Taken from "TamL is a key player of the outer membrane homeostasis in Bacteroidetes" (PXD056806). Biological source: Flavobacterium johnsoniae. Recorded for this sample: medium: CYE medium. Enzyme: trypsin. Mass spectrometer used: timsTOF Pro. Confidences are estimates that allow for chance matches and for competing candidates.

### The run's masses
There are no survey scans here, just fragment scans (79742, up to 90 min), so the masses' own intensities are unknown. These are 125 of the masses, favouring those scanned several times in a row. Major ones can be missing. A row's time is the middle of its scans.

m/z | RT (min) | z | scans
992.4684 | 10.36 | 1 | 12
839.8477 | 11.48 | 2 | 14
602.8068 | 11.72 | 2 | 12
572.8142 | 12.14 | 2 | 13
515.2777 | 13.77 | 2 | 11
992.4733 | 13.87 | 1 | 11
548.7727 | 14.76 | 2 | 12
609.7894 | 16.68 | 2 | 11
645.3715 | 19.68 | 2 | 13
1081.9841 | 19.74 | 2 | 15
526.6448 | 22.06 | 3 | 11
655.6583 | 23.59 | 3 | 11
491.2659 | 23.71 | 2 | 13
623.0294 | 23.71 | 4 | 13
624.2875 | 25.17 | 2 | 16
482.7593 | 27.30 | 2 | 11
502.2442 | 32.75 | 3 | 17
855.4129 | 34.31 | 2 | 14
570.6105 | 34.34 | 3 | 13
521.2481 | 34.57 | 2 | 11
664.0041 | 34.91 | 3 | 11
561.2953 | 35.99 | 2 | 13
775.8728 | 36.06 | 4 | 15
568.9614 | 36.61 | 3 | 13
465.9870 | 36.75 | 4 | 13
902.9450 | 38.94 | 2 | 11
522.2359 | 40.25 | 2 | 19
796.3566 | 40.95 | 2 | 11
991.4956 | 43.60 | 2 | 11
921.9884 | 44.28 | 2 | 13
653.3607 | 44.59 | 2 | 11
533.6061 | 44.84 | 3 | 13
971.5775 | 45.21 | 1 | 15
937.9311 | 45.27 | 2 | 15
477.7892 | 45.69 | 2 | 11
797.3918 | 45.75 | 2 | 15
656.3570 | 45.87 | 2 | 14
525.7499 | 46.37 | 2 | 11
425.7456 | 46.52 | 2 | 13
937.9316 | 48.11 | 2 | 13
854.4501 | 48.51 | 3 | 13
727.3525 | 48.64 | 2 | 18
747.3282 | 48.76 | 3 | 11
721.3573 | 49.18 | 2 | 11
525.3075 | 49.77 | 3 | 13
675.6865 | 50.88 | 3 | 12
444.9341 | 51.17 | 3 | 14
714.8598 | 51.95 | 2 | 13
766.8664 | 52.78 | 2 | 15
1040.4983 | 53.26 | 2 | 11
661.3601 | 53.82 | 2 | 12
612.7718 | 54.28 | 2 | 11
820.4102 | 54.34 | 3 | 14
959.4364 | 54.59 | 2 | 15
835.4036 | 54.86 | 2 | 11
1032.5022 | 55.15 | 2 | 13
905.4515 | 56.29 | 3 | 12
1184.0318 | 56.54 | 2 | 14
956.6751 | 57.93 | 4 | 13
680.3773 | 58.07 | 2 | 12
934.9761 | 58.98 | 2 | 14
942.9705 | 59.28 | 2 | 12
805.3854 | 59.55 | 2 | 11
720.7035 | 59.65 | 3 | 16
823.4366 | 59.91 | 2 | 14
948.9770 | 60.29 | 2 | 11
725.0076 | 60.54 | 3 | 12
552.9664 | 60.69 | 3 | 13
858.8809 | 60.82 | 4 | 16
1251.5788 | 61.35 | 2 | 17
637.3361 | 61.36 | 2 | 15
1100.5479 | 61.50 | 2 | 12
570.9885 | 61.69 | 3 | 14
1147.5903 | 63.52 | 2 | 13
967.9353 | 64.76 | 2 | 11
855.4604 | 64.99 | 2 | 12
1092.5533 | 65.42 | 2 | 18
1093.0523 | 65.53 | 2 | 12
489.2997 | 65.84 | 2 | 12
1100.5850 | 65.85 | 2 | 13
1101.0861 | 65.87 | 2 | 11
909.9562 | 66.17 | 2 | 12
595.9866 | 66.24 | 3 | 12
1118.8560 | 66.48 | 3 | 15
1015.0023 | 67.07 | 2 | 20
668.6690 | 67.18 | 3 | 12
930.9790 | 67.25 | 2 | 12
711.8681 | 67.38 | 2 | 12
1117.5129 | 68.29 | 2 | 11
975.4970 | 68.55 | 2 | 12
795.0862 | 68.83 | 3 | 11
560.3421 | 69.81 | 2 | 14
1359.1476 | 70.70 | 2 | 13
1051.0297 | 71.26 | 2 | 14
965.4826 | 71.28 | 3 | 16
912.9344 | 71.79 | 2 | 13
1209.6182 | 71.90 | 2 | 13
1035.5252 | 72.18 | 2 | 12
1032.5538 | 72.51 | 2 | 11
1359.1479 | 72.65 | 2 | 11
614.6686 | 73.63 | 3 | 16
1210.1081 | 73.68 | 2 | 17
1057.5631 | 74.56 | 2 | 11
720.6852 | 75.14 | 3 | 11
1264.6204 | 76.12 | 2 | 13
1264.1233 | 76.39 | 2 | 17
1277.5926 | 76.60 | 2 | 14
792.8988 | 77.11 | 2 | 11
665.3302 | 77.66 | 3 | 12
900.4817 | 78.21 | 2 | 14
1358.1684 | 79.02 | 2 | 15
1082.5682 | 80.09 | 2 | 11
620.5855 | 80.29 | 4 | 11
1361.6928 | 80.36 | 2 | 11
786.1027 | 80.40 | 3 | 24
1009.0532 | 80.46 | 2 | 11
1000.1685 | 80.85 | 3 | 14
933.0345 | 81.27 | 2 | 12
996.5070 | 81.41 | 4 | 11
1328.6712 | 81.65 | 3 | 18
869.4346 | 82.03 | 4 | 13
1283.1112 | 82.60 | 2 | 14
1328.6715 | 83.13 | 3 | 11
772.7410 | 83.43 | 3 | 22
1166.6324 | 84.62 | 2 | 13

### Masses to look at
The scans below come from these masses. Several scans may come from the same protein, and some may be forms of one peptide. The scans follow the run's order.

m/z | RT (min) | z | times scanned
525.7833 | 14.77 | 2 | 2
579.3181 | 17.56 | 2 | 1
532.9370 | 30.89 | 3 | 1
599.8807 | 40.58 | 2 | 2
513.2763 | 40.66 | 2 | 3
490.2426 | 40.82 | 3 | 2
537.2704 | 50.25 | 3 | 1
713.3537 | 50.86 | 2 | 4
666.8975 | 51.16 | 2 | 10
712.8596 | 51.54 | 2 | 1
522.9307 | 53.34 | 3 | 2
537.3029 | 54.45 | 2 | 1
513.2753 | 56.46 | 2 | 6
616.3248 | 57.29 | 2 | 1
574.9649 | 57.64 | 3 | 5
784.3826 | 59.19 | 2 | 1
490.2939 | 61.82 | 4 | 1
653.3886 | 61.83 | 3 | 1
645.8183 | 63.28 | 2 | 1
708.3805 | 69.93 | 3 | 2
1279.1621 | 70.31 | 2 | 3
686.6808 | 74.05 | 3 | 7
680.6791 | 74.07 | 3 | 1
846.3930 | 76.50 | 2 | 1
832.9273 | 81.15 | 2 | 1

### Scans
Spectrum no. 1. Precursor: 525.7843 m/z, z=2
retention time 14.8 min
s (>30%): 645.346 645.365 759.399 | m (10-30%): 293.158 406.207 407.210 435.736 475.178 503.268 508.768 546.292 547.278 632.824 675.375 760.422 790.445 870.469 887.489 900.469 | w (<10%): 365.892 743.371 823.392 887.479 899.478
Best match: YKNVEELR
Match probability: 0.99
Source protein: Acriflavin resistance protein (Fjoh_1268, A5FKH7)
Marked peaks: y4 = 546.29; y5 = 645.37; y6 = 759.40; y7 = 887.49; b3 = 406.21; y7-NH3 = 870.47; y7-NH3^2+ = 435.74

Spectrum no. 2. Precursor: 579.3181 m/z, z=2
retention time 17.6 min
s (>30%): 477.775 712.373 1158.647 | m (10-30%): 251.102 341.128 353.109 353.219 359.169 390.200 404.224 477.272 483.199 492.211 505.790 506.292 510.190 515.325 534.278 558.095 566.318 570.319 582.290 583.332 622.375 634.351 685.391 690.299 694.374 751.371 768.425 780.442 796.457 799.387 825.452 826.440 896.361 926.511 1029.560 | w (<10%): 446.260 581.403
Best match: FGKLEHIEGK
Match probability: 0.90
Source protein: Acriflavin resistance protein (Fjoh_1268, A5FKH7)
Marked peaks: y4 = 446.26; y8^2+ = 477.27; y9^2+ = 505.79; b6 = 712.37; b7 = 825.45; b6-H2O = 694.37; b7-H2O^2+ = 404.22; prec-H2O^2+ = 570.32; y9^2+ iso1 = 506.29

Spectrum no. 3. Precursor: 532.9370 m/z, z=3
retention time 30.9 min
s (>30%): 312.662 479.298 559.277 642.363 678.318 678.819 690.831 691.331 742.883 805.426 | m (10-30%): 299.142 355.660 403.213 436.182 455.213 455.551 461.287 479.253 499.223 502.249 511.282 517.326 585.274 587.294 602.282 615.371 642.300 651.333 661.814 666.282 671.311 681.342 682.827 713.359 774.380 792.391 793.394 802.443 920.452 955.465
Best match: LKGYNTDYYGFKK
Match probability: 0.99
Source protein: Shikimate dehydrogenase (SAMN05444388_105337, A0A1M5PDT7)
Marked peaks: y4 = 479.30; y5 = 642.36; y6 = 805.43; y6^2+ = 403.21; y7 = 920.45; y11^2+ = 678.32; b7 = 792.39; b11^2+ = 661.81; y4-H2O = 461.29; y8-H2O^2+ = 502.25; b7-H2O = 774.38; int. GYNT = 436.18; y11^2+ iso1 = 678.82

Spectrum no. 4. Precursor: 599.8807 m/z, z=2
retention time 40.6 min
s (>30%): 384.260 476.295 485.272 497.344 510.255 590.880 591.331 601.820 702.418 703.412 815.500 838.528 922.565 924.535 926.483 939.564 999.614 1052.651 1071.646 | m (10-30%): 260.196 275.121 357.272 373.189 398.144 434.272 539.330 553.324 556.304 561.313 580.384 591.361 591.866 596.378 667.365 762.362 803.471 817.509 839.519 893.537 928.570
Best match: KAALIGAVNTIK
Match probability: 0.99
Source protein: Shikimate dehydrogenase (SAMN05444388_105337, A0A1M5PDT7)
Marked peaks: y2 = 260.20; y7 = 702.42; y8 = 815.50; y9 = 928.57; y10 = 999.61; b4 = 384.26; b5 = 497.34; b9 = 838.53; b10 = 939.56; b11 = 1052.65; prec-H2O^2+ = 590.88; prec-NH3^2+ = 591.36; prec-NH3^2+ iso1 = 591.87

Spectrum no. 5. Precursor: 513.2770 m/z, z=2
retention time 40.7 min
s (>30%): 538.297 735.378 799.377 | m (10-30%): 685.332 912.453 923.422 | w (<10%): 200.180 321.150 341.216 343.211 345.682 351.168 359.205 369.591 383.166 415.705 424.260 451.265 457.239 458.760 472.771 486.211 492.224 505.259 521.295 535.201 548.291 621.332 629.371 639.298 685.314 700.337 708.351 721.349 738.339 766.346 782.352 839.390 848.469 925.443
Best match: LLNM[+15.9949]SYLR
Match probability: 0.99
Source protein: SusC-like TonB-dependent receptor (Fjoh_4814, A5FAF5)
Marked peaks: y3 = 451.27; y4 = 538.30; y5 = 685.33; y6 = 799.38; y7 = 912.45; b3 = 341.22; b6 = 738.34; y5-CH4SO = 621.33; y6-CH4SO = 735.38; y6-NH3 = 782.35

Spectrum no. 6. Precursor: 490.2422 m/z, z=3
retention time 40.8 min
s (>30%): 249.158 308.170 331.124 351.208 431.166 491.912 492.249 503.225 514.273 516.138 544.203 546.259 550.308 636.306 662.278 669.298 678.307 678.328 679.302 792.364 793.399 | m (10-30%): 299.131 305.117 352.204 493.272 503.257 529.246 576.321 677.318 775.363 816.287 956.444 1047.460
Compared with scan 3, the neutral mass is about 128.08 Da lighter. Shifted by that mass: that scan's y4 to 351.21 (y3 here), y5 to 514.27 (y4 here), y7 to 792.36 (y6 here).
Best match: LKGYNTDYYGFK
Match probability: 0.99
Source protein: Shikimate dehydrogenase (SAMN05444388_105337, A0A1M5PDT7)
Marked peaks: y3 = 351.21; y4 = 514.27; y6 = 792.36; y11^2+ = 678.31; b5 = 576.32; b7-NH3 = 775.36

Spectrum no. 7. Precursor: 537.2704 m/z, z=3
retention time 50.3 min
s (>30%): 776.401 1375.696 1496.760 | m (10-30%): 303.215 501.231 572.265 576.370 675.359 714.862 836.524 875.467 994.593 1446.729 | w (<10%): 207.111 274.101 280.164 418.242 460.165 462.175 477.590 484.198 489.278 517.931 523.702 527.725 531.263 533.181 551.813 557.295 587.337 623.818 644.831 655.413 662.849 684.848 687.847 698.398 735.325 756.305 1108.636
Best match: YASGENLVTWADKR
Match probability: 0.99
Source protein: SusC-like TonB-dependent receptor (Fjoh_4814, A5FAF5)
Marked peaks: y2 = 303.22; y3 = 418.24; y4 = 489.28; y5 = 675.36; y6 = 776.40; y7 = 875.47; y9^2+ = 551.81; y11^2+ = 644.83; y12 = 1375.70; y13 = 1446.73; b7 = 735.33; y13-H2O^2+ = 714.86; a2 = 207.11; prec-H2O^3+ = 531.26; int. SGE = 274.10

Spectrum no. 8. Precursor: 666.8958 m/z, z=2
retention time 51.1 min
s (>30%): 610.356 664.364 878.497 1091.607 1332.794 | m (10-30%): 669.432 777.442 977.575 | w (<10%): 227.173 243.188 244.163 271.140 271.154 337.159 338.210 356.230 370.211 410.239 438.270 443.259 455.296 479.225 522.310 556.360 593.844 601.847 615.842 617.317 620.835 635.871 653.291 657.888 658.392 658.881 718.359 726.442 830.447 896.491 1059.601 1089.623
Best match: LKNVTLGYSLPK
Match probability: 0.99
Source protein: SusC-like TonB-dependent receptor (Fjoh_4814, A5FAF5)
Marked peaks: y2 = 244.16; y6 = 664.36; y7 = 777.44; y8 = 878.50; y9 = 977.58; y10 = 1091.61; y11^2+ = 610.36; b3 = 356.23; b4 = 455.30; b6 = 669.43; b7 = 726.44; b10 = 1089.62; b11^2+ = 593.84; y11-NH3^2+ = 601.85; b4-NH3 = 438.27; prec-H2O^2+ = 657.89; prec-NH3^2+ = 658.39; prec = 1332.79; int. KNVT = 443.26

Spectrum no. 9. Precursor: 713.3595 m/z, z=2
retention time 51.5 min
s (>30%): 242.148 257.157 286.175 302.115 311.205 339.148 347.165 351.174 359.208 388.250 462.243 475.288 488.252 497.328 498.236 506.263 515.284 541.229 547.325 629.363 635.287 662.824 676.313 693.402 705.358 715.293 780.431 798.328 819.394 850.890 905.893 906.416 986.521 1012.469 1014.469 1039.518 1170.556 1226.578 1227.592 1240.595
Best match: VVGMSN[+0.9840]GSFASQLK
Match probability: 0.70
Other contenders: other, probability 0.30
Source protein: Phage repressor protein C, contains Cro/C1-type HTH and peptisase s24 domains (SAMN05444388_10169, A0A1M5FRU2), if the peptide is right
Marked peaks: y3 = 388.25; y4 = 475.29; y6 = 693.40; y7 = 780.43; y10 = 1039.52; y11 = 1170.56; y12 = 1227.59

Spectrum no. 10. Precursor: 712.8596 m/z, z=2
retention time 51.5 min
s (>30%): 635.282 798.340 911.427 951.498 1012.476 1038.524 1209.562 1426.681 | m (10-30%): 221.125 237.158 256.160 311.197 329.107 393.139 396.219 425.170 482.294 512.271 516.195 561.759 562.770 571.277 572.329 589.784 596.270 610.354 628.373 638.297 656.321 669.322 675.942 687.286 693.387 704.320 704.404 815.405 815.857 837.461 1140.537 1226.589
Best match: VVGMSNGSFASQLK
Match probability: 0.90
Source protein: Phage repressor protein C, contains Cro/C1-type HTH and peptisase s24 domains (SAMN05444388_10169, A0A1M5FRU2)
Marked peaks: y6 = 693.39; y8 = 837.46; y9 = 951.50; y10 = 1038.52; y12 = 1226.59; y12-NH3 = 1209.56

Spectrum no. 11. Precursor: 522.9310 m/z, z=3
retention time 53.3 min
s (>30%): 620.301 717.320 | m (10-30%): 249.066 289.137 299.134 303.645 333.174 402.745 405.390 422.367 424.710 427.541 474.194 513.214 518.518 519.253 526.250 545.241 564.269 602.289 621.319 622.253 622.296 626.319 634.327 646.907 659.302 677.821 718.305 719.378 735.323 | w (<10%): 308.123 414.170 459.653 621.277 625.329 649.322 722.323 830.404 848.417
Best match: IYASGENLVTWADK
Match probability: 0.90
Source protein: SusC-like TonB-dependent receptor (Fjoh_4814, A5FAF5)
Marked peaks: y3 = 333.17; y4 = 519.25; y5 = 620.30; y6 = 719.38; b6 = 621.28; b7 = 735.32; b8 = 848.42; y5-H2O = 602.29; b7-H2O = 717.32; b7-NH3 = 718.31; b8-H2O = 830.40; int. TWAD = 474.19

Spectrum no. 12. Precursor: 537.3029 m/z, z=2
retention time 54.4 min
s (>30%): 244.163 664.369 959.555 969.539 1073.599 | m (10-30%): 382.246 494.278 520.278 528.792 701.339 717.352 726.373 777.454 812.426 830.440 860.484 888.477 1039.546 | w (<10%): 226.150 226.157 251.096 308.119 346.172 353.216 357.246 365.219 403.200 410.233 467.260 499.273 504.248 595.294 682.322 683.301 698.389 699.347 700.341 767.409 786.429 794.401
Relative to scan 8, the neutral mass is about 259.19 Da lighter. Shared peaks include that scan's y2, y6 and y7. Shifted by that mass: that scan's b7 to 467.26 (b5 here), b10 to 830.44 (b8 here).
Best match: NVT[-18.0106]LGYSLPK
Match probability: 0.90
Source protein: SusC-like TonB-dependent receptor (Fjoh_4814, A5FAF5)
Marked peaks: y2 = 244.16; y3 = 357.25; y6 = 664.37; y7 = 777.45; y8 = 860.48; y9 = 959.56; b4 = 410.23; b5 = 467.26; b7 = 717.35; b8 = 830.44; b7-H2O = 699.35; b7-NH3 = 700.34; b8-H2O = 812.43; a4 = 382.25; prec-NH3^2+ = 528.79; prec = 1073.60; int. VT[-18.0106]LG = 353.22

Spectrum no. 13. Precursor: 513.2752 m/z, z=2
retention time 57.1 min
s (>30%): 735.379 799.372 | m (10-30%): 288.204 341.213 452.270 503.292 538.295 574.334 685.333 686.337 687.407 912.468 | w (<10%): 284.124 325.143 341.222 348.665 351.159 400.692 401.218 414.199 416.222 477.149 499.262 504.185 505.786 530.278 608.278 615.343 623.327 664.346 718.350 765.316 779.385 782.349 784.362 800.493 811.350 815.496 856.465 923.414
Best match: unassigned

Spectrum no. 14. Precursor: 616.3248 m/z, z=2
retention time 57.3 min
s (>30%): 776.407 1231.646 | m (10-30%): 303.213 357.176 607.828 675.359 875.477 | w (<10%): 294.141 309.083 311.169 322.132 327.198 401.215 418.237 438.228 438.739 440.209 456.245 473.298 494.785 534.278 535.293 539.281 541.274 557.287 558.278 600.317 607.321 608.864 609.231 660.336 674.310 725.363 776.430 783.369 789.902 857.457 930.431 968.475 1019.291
Relative to scan 7, the neutral mass is about 378.15 Da lighter. Shared peaks include scan 7's y2, y3, y5, y6 and y7. Moved by the same mass: that scan's b7 to 357.18 (b3 here).
Best match: ENLVTWADKR
Match probability: 0.99
Source protein: SusC-like TonB-dependent receptor (Fjoh_4814, A5FAF5)
Marked peaks: y2 = 303.21; y3 = 418.24; y5 = 675.36; y6 = 776.41; y7 = 875.48; y8^2+ = 494.79; b3 = 357.18; b4 = 456.25; b5 = 557.29; y3-NH3 = 401.22; y7-H2O = 857.46; b4-H2O = 438.23; b5-H2O = 539.28; b6-H2O = 725.36; prec-H2O^2+ = 607.32; prec = 1231.65

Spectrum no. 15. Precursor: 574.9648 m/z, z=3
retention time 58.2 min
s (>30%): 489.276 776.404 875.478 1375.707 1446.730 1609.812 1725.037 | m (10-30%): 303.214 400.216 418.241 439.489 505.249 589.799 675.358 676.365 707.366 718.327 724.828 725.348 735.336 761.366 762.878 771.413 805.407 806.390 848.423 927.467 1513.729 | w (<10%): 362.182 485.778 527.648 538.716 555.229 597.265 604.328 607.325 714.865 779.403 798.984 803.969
Relative to scan 7, the neutral mass is about 113.08 Da heavier. The peaks in common include scan 7's y2, y3, y4, y5, y6, y7, y12 and y13. Moved by the same mass: that scan's b7 to 848.42 (b8 here).
Best match: IYASGENLVTWADKR
Match probability: 0.99
Source protein: SusC-like TonB-dependent receptor (Fjoh_4814, A5FAF5)
Marked peaks: y2 = 303.21; y3 = 418.24; y4 = 489.28; y5 = 675.36; y6 = 776.40; y7 = 875.48; y12 = 1375.71; y13 = 1446.73; y14 = 1609.81; y14^2+ = 805.41; b7 = 735.34; b8 = 848.42; y8-H2O^2+ = 485.78; y10-H2O^2+ = 607.33; y13-H2O^2+ = 714.87

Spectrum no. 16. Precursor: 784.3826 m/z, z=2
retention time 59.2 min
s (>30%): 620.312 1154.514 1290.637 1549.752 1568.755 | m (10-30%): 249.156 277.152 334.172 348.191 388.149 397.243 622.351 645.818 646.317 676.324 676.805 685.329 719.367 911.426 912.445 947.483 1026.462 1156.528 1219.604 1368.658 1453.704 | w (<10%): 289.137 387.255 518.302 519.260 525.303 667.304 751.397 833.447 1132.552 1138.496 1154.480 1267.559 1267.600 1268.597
Best match: IYASGENLVTWADK via the M+1 peak
Match probability: 0.80
Other contenders: other, probability 0.20
Source protein: SusC-like TonB-dependent receptor (Fjoh_4814, A5FAF5), if the peptide is right
Marked peaks: y4 = 519.26; y5 = 620.31; y6 = 719.37; y10 = 1132.55; y11 = 1219.60; y12 = 1290.64; y12^2+ = 645.82; y13 = 1453.70; b2 = 277.15; b3 = 348.19; b9 = 947.48; a2 = 249.16; int. SGEN = 388.15; y12^2+ iso1 = 646.32

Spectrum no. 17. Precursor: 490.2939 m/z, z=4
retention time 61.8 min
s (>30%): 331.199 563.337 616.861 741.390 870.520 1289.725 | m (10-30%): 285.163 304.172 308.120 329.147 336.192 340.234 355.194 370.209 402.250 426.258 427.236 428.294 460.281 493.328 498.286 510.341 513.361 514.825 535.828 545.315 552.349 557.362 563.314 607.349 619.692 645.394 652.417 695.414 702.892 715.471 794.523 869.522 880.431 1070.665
Best match: LKNVTLGYSLPKELVQR
Match probability: 0.90
Source protein: SusC-like TonB-dependent receptor (Fjoh_4814, A5FAF5)
Marked peaks: y3 = 402.25; y7 = 869.52; y10^2+ = 616.86; y11 = 1289.73; b10^2+ = 545.32; y7-H2O^2+ = 426.26; int. PKELVQ = 695.41

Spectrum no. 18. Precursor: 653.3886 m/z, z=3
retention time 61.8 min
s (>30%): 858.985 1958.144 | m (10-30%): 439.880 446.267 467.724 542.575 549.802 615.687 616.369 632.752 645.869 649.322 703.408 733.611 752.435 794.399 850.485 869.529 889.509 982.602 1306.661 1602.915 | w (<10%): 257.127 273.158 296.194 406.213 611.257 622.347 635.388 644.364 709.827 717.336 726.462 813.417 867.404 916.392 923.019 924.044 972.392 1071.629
Against scan 8, the neutral mass is about 625.37 Da heavier. Moved by the same mass, divided by the ion's charge: that scan's y2 to 869.53 (y7 here), y9 to 1602.92 (y14 here), y11^2+ to 923.02 (y16^2+ here).
Best match: LKNVTLGYSLPKELVQR
Match probability: 0.99
Source protein: SusC-like TonB-dependent receptor (Fjoh_4814, A5FAF5)
Marked peaks: y5 = 644.36; y7 = 869.53; y8 = 982.60; y13^2+ = 752.44; y14 = 1602.92; y15^2+ = 858.99; y16^2+ = 923.02; y16^3+ = 615.69; b7 = 726.46; b8 = 889.51; y15-NH3^2+ = 850.49; b10-H2O = 1071.63; prec = 1958.14

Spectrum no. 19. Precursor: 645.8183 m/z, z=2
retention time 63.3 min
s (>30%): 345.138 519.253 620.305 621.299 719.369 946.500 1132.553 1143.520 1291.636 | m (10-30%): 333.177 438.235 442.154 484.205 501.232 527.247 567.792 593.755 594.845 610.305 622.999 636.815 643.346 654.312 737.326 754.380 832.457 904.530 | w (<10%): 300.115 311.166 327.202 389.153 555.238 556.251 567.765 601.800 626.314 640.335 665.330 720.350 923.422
Relative to scan 11, this peptide measures about 276.15 Da lighter. Shared peaks include that scan's y3, y4, y5 and y6.
Best match: ASGENLVTWADK
Match probability: 0.99
Source protein: SusC-like TonB-dependent receptor (Fjoh_4814, A5FAF5)
Marked peaks: y3 = 333.18; y4 = 519.25; y5 = 620.31; y6 = 719.37; y7 = 832.46; y8 = 946.50; y10 = 1132.55; y11^2+ = 610.31; b4 = 345.14; b5-NH3 = 442.15; b6-NH3 = 555.24; b7-NH3 = 654.31; b8-H2O = 754.38; prec-H2O^2+ = 636.82; int. NLV = 327.20

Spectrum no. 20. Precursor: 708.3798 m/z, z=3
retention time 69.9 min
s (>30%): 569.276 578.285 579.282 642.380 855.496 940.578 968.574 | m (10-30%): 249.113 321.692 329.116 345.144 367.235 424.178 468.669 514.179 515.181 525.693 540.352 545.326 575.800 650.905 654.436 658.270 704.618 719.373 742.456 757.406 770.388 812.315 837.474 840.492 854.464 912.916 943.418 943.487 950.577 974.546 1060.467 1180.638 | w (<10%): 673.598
Best match: KINAILSDLPDDADPPSLTK
Match probability: 0.90
Source protein: Acriflavin resistance protein (Fjoh_1268, A5FKH7)
Marked peaks: y5 = 545.33; y6 = 642.38; y6^2+ = 321.69; y7 = 757.41; y9 = 943.49; y11^2+ = 578.29; b5 = 540.35; b8 = 855.50; b9 = 968.57; b11 = 1180.64; y11-H2O^2+ = 569.28; b8-H2O = 837.47; b9-H2O = 950.58; a9 = 940.58; int. PDDAD = 514.18

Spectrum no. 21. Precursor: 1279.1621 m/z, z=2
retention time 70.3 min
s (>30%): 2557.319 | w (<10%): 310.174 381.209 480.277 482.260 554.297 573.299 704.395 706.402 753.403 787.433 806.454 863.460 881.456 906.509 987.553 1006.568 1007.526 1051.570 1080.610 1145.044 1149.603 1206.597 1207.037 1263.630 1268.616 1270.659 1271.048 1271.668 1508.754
Best match: YVLSQITTVGQTSEGLGAAQATAYK
Match probability: 0.60
Other contenders: other, probability 0.40
Source protein: Acriflavin resistance protein (Fjoh_1268, A5FKH7), if the peptide is right
Marked peaks: y2 = 310.17; y3 = 381.21; y4 = 482.26; b6 = 704.40; b8 = 906.51; b5-H2O = 573.30; b7-H2O = 787.43; b9-H2O = 987.55; prec-NH3^2+ = 1270.66; prec = 2557.32

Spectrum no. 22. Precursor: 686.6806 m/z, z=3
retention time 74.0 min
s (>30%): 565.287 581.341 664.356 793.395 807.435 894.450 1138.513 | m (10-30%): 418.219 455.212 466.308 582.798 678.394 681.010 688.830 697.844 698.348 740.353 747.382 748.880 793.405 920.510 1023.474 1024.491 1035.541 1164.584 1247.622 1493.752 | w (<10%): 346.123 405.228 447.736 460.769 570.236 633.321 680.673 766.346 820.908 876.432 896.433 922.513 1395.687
Best match: RLPVDPEIDETEVFWGR
Match probability: 0.99
Source protein: SusC-like TonB-dependent receptor (Fjoh_4814, A5FAF5)
Marked peaks: y3 = 418.22; y4 = 565.29; y5 = 664.36; y6 = 793.40; y7 = 894.45; y8 = 1023.47; y9 = 1138.51; b4 = 466.31; b5 = 581.34; b6 = 678.39; b7 = 807.44; b8 = 920.51; b8^2+ = 460.77; b9 = 1035.54; b10 = 1164.58; b10^2+ = 582.80; b11^2+ = 633.32; b12^2+ = 697.84; b13 = 1493.75; b13^2+ = 747.38; b14^2+ = 820.91; y7-H2O = 876.43; b11-H2O = 1247.62; b12-H2O^2+ = 688.83; prec-H2O^3+ = 680.67; prec-NH3^3+ = 681.01; int. DET = 346.12; int. DPEI = 455.21; b12^2+ iso1 = 698.35

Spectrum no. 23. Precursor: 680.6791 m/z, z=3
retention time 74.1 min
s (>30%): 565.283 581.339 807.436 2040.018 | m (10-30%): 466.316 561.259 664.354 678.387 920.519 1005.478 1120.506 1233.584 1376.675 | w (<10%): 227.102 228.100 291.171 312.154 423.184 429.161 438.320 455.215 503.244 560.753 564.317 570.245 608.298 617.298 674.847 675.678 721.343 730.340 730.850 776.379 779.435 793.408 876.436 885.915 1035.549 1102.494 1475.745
Compared with scan 22, this peptide measures about 18.00 Da lighter. Recurring here: scan 22's b5, b6, b7, b8, b9, y4, y5 and y6. Moved by the same mass: scan 22's b13 to 1475.75, y7 to 876.44, y8 to 1005.48, y9 to 1120.51.
Best match: RLPVDPEIDET[-18.0106]EVFWGR
Match probability: 0.80
Other contenders: RLPVDPEIDE[-18.0106]TEVFWGR, probability 0.05; other, probability 0.15
Localization is not certain.
Source protein: SusC-like TonB-dependent receptor (Fjoh_4814, A5FAF5)
Marked peaks (best match): y4 = 565.28; y5 = 664.35; y6 = 793.41; y7 = 876.44; y8 = 1005.48; y8^2+ = 503.24; y9 = 1120.51; y9^2+ = 560.75; y10 = 1233.58; y10^2+ = 617.30; y12^2+ = 730.34; y15^2+ = 885.92; b4 = 466.32; b5 = 581.34; b5^2+ = 291.17; b6 = 678.39; b7 = 807.44; b8 = 920.52; b9 = 1035.55; b12 = 1376.68; b13 = 1475.75; y6-NH3 = 776.38; y9-H2O = 1102.49; y10-H2O^2+ = 608.30; y12-H2O^2+ = 721.34; b5-NH3 = 564.32; a4 = 438.32; a7 = 779.44; prec = 2040.02; int. PE = 227.10; int. PVD = 312.15; int. DPEI = 455.22; y9^2+ iso1 = 561.26

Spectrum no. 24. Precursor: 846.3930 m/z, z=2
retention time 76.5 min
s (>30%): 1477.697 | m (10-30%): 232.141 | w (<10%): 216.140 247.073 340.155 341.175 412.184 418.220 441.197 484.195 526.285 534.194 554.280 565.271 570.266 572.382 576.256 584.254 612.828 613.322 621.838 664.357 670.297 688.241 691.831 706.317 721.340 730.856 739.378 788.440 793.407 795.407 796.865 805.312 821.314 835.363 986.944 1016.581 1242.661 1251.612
Compared with scan 22, this peptide measures about 366.25 Da lighter. Recurring here: scan 22's y3, y5 and y6. Moved by the same mass: that scan's b7 to 441.20 (b4 here).
Best match: VDPEIDETEVFWGR
Match probability: 0.90
Source protein: SusC-like TonB-dependent receptor (Fjoh_4814, A5FAF5)
Marked peaks: y2 = 232.14; y3 = 418.22; y5 = 664.36; y6 = 793.41; y10 = 1251.61; y12 = 1477.70; y13^2+ = 796.87; b4 = 441.20; b5 = 554.28; a5 = 526.29; int. PEIDE = 584.25

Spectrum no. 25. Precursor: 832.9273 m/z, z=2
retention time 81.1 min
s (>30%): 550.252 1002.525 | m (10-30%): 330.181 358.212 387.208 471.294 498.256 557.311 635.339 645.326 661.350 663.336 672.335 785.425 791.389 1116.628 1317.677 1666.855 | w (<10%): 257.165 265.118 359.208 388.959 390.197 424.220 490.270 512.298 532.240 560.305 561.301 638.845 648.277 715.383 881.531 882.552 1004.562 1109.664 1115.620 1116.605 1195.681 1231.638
Best match: FSLSDLPIMTLGAN[+0.9840]GK
Match probability: 0.85
Other contenders: other, probability 0.15
Source protein: Acriflavin resistance protein (Fjoh_1268, A5FKH7)
Marked peaks: y4 = 390.20; y6 = 560.31; y7 = 661.35; y10 = 1002.53; y11 = 1115.62; y13 = 1317.68; b5 = 550.25; b6 = 663.34; b3-H2O = 330.18; b5-H2O = 532.24; b6-H2O = 645.33; a6 = 635.34

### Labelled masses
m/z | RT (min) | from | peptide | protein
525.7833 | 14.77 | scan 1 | YKNVEELR | Acriflavin resistance protein (A5FKH7)
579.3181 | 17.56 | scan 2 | FGKLEHIEGK | Acriflavin resistance protein (A5FKH7)
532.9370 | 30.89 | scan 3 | LKGYNTDYYGFKK | Shikimate dehydrogenase (A0A1M5PDT7)
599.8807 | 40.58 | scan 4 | KAALIGAVNTIK | Shikimate dehydrogenase (A0A1M5PDT7)
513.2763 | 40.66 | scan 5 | LLNM[+15.9949]SYLR | SusC-like TonB-dependent receptor (A5FAF5)
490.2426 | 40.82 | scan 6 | LKGYNTDYYGFK | Shikimate dehydrogenase (A0A1M5PDT7)
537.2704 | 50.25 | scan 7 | YASGENLVTWADKR | SusC-like TonB-dependent receptor (A5FAF5)
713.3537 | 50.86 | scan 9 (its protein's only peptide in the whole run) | VVGMSN[+0.9840]GSFASQLK (uncertain) | Phage repressor protein C, contains Cro/C1-type HTH and peptisase s24 domains (A0A1M5FRU2), if the peptide is right (rests on one peptide)
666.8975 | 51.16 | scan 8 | LKNVTLGYSLPK | SusC-like TonB-dependent receptor (A5FAF5)
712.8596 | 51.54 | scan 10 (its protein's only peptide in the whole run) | VVGMSNGSFASQLK | Phage repressor protein C, contains Cro/C1-type HTH and peptisase s24 domains (A0A1M5FRU2) (rests on one peptide)
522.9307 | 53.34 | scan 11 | IYASGENLVTWADK | SusC-like TonB-dependent receptor (A5FAF5)
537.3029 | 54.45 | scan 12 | NVT[-18.0106]LGYSLPK | SusC-like TonB-dependent receptor (A5FAF5)
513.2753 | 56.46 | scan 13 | no label | -
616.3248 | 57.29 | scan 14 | ENLVTWADKR | SusC-like TonB-dependent receptor (A5FAF5)
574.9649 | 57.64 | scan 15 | IYASGENLVTWADKR | SusC-like TonB-dependent receptor (A5FAF5)
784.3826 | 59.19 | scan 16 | IYASGENLVTWADK via the M+1 peak (uncertain) | SusC-like TonB-dependent receptor (A5FAF5), if the peptide is right
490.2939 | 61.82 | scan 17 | LKNVTLGYSLPKELVQR | SusC-like TonB-dependent receptor (A5FAF5)
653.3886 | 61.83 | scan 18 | LKNVTLGYSLPKELVQR | SusC-like TonB-dependent receptor (A5FAF5)
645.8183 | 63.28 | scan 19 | ASGENLVTWADK | SusC-like TonB-dependent receptor (A5FAF5)
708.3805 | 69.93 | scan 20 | KINAILSDLPDDADPPSLTK | Acriflavin resistance protein (A5FKH7)
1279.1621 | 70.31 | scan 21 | YVLSQITTVGQTSEGLGAAQATAYK (uncertain) | Acriflavin resistance protein (A5FKH7), if the peptide is right
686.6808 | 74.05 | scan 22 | RLPVDPEIDETEVFWGR | SusC-like TonB-dependent receptor (A5FAF5)
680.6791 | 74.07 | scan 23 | RLPVDPEIDET[-18.0106]EVFWGR (site uncertain) | SusC-like TonB-dependent receptor (A5FAF5)
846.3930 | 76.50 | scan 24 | VDPEIDETEVFWGR | SusC-like TonB-dependent receptor (A5FAF5)
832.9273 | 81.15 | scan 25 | FSLSDLPIMTLGAN[+0.9840]GK | Acriflavin resistance protein (A5FKH7)

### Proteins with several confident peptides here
- Scans 1, 2, 20 and 25: 4 peptides of Acriflavin resistance protein (Fjoh_1268, A5FKH7). These scans cover residues 111-146, 233-240 and 488-497 of its 1058 residues. Scan 21 may belong here too.
- Scans 3, 4 and 6: 3 peptides of Shikimate dehydrogenase (SAMN05444388_105337, A0A1M5PDT7). These scans cover residues 83-94 and 101-113 of its 249 residues.
- Scans 5, 7, 8, 11, 12, 14, 15, 17, 18, 19, 22, 23 and 24: 11 peptides of SusC-like TonB-dependent receptor (Fjoh_4814, A5FAF5). These scans cover residues 1017-1041 and 1049-1079 of its 1095 residues. Scan 16 may belong here too.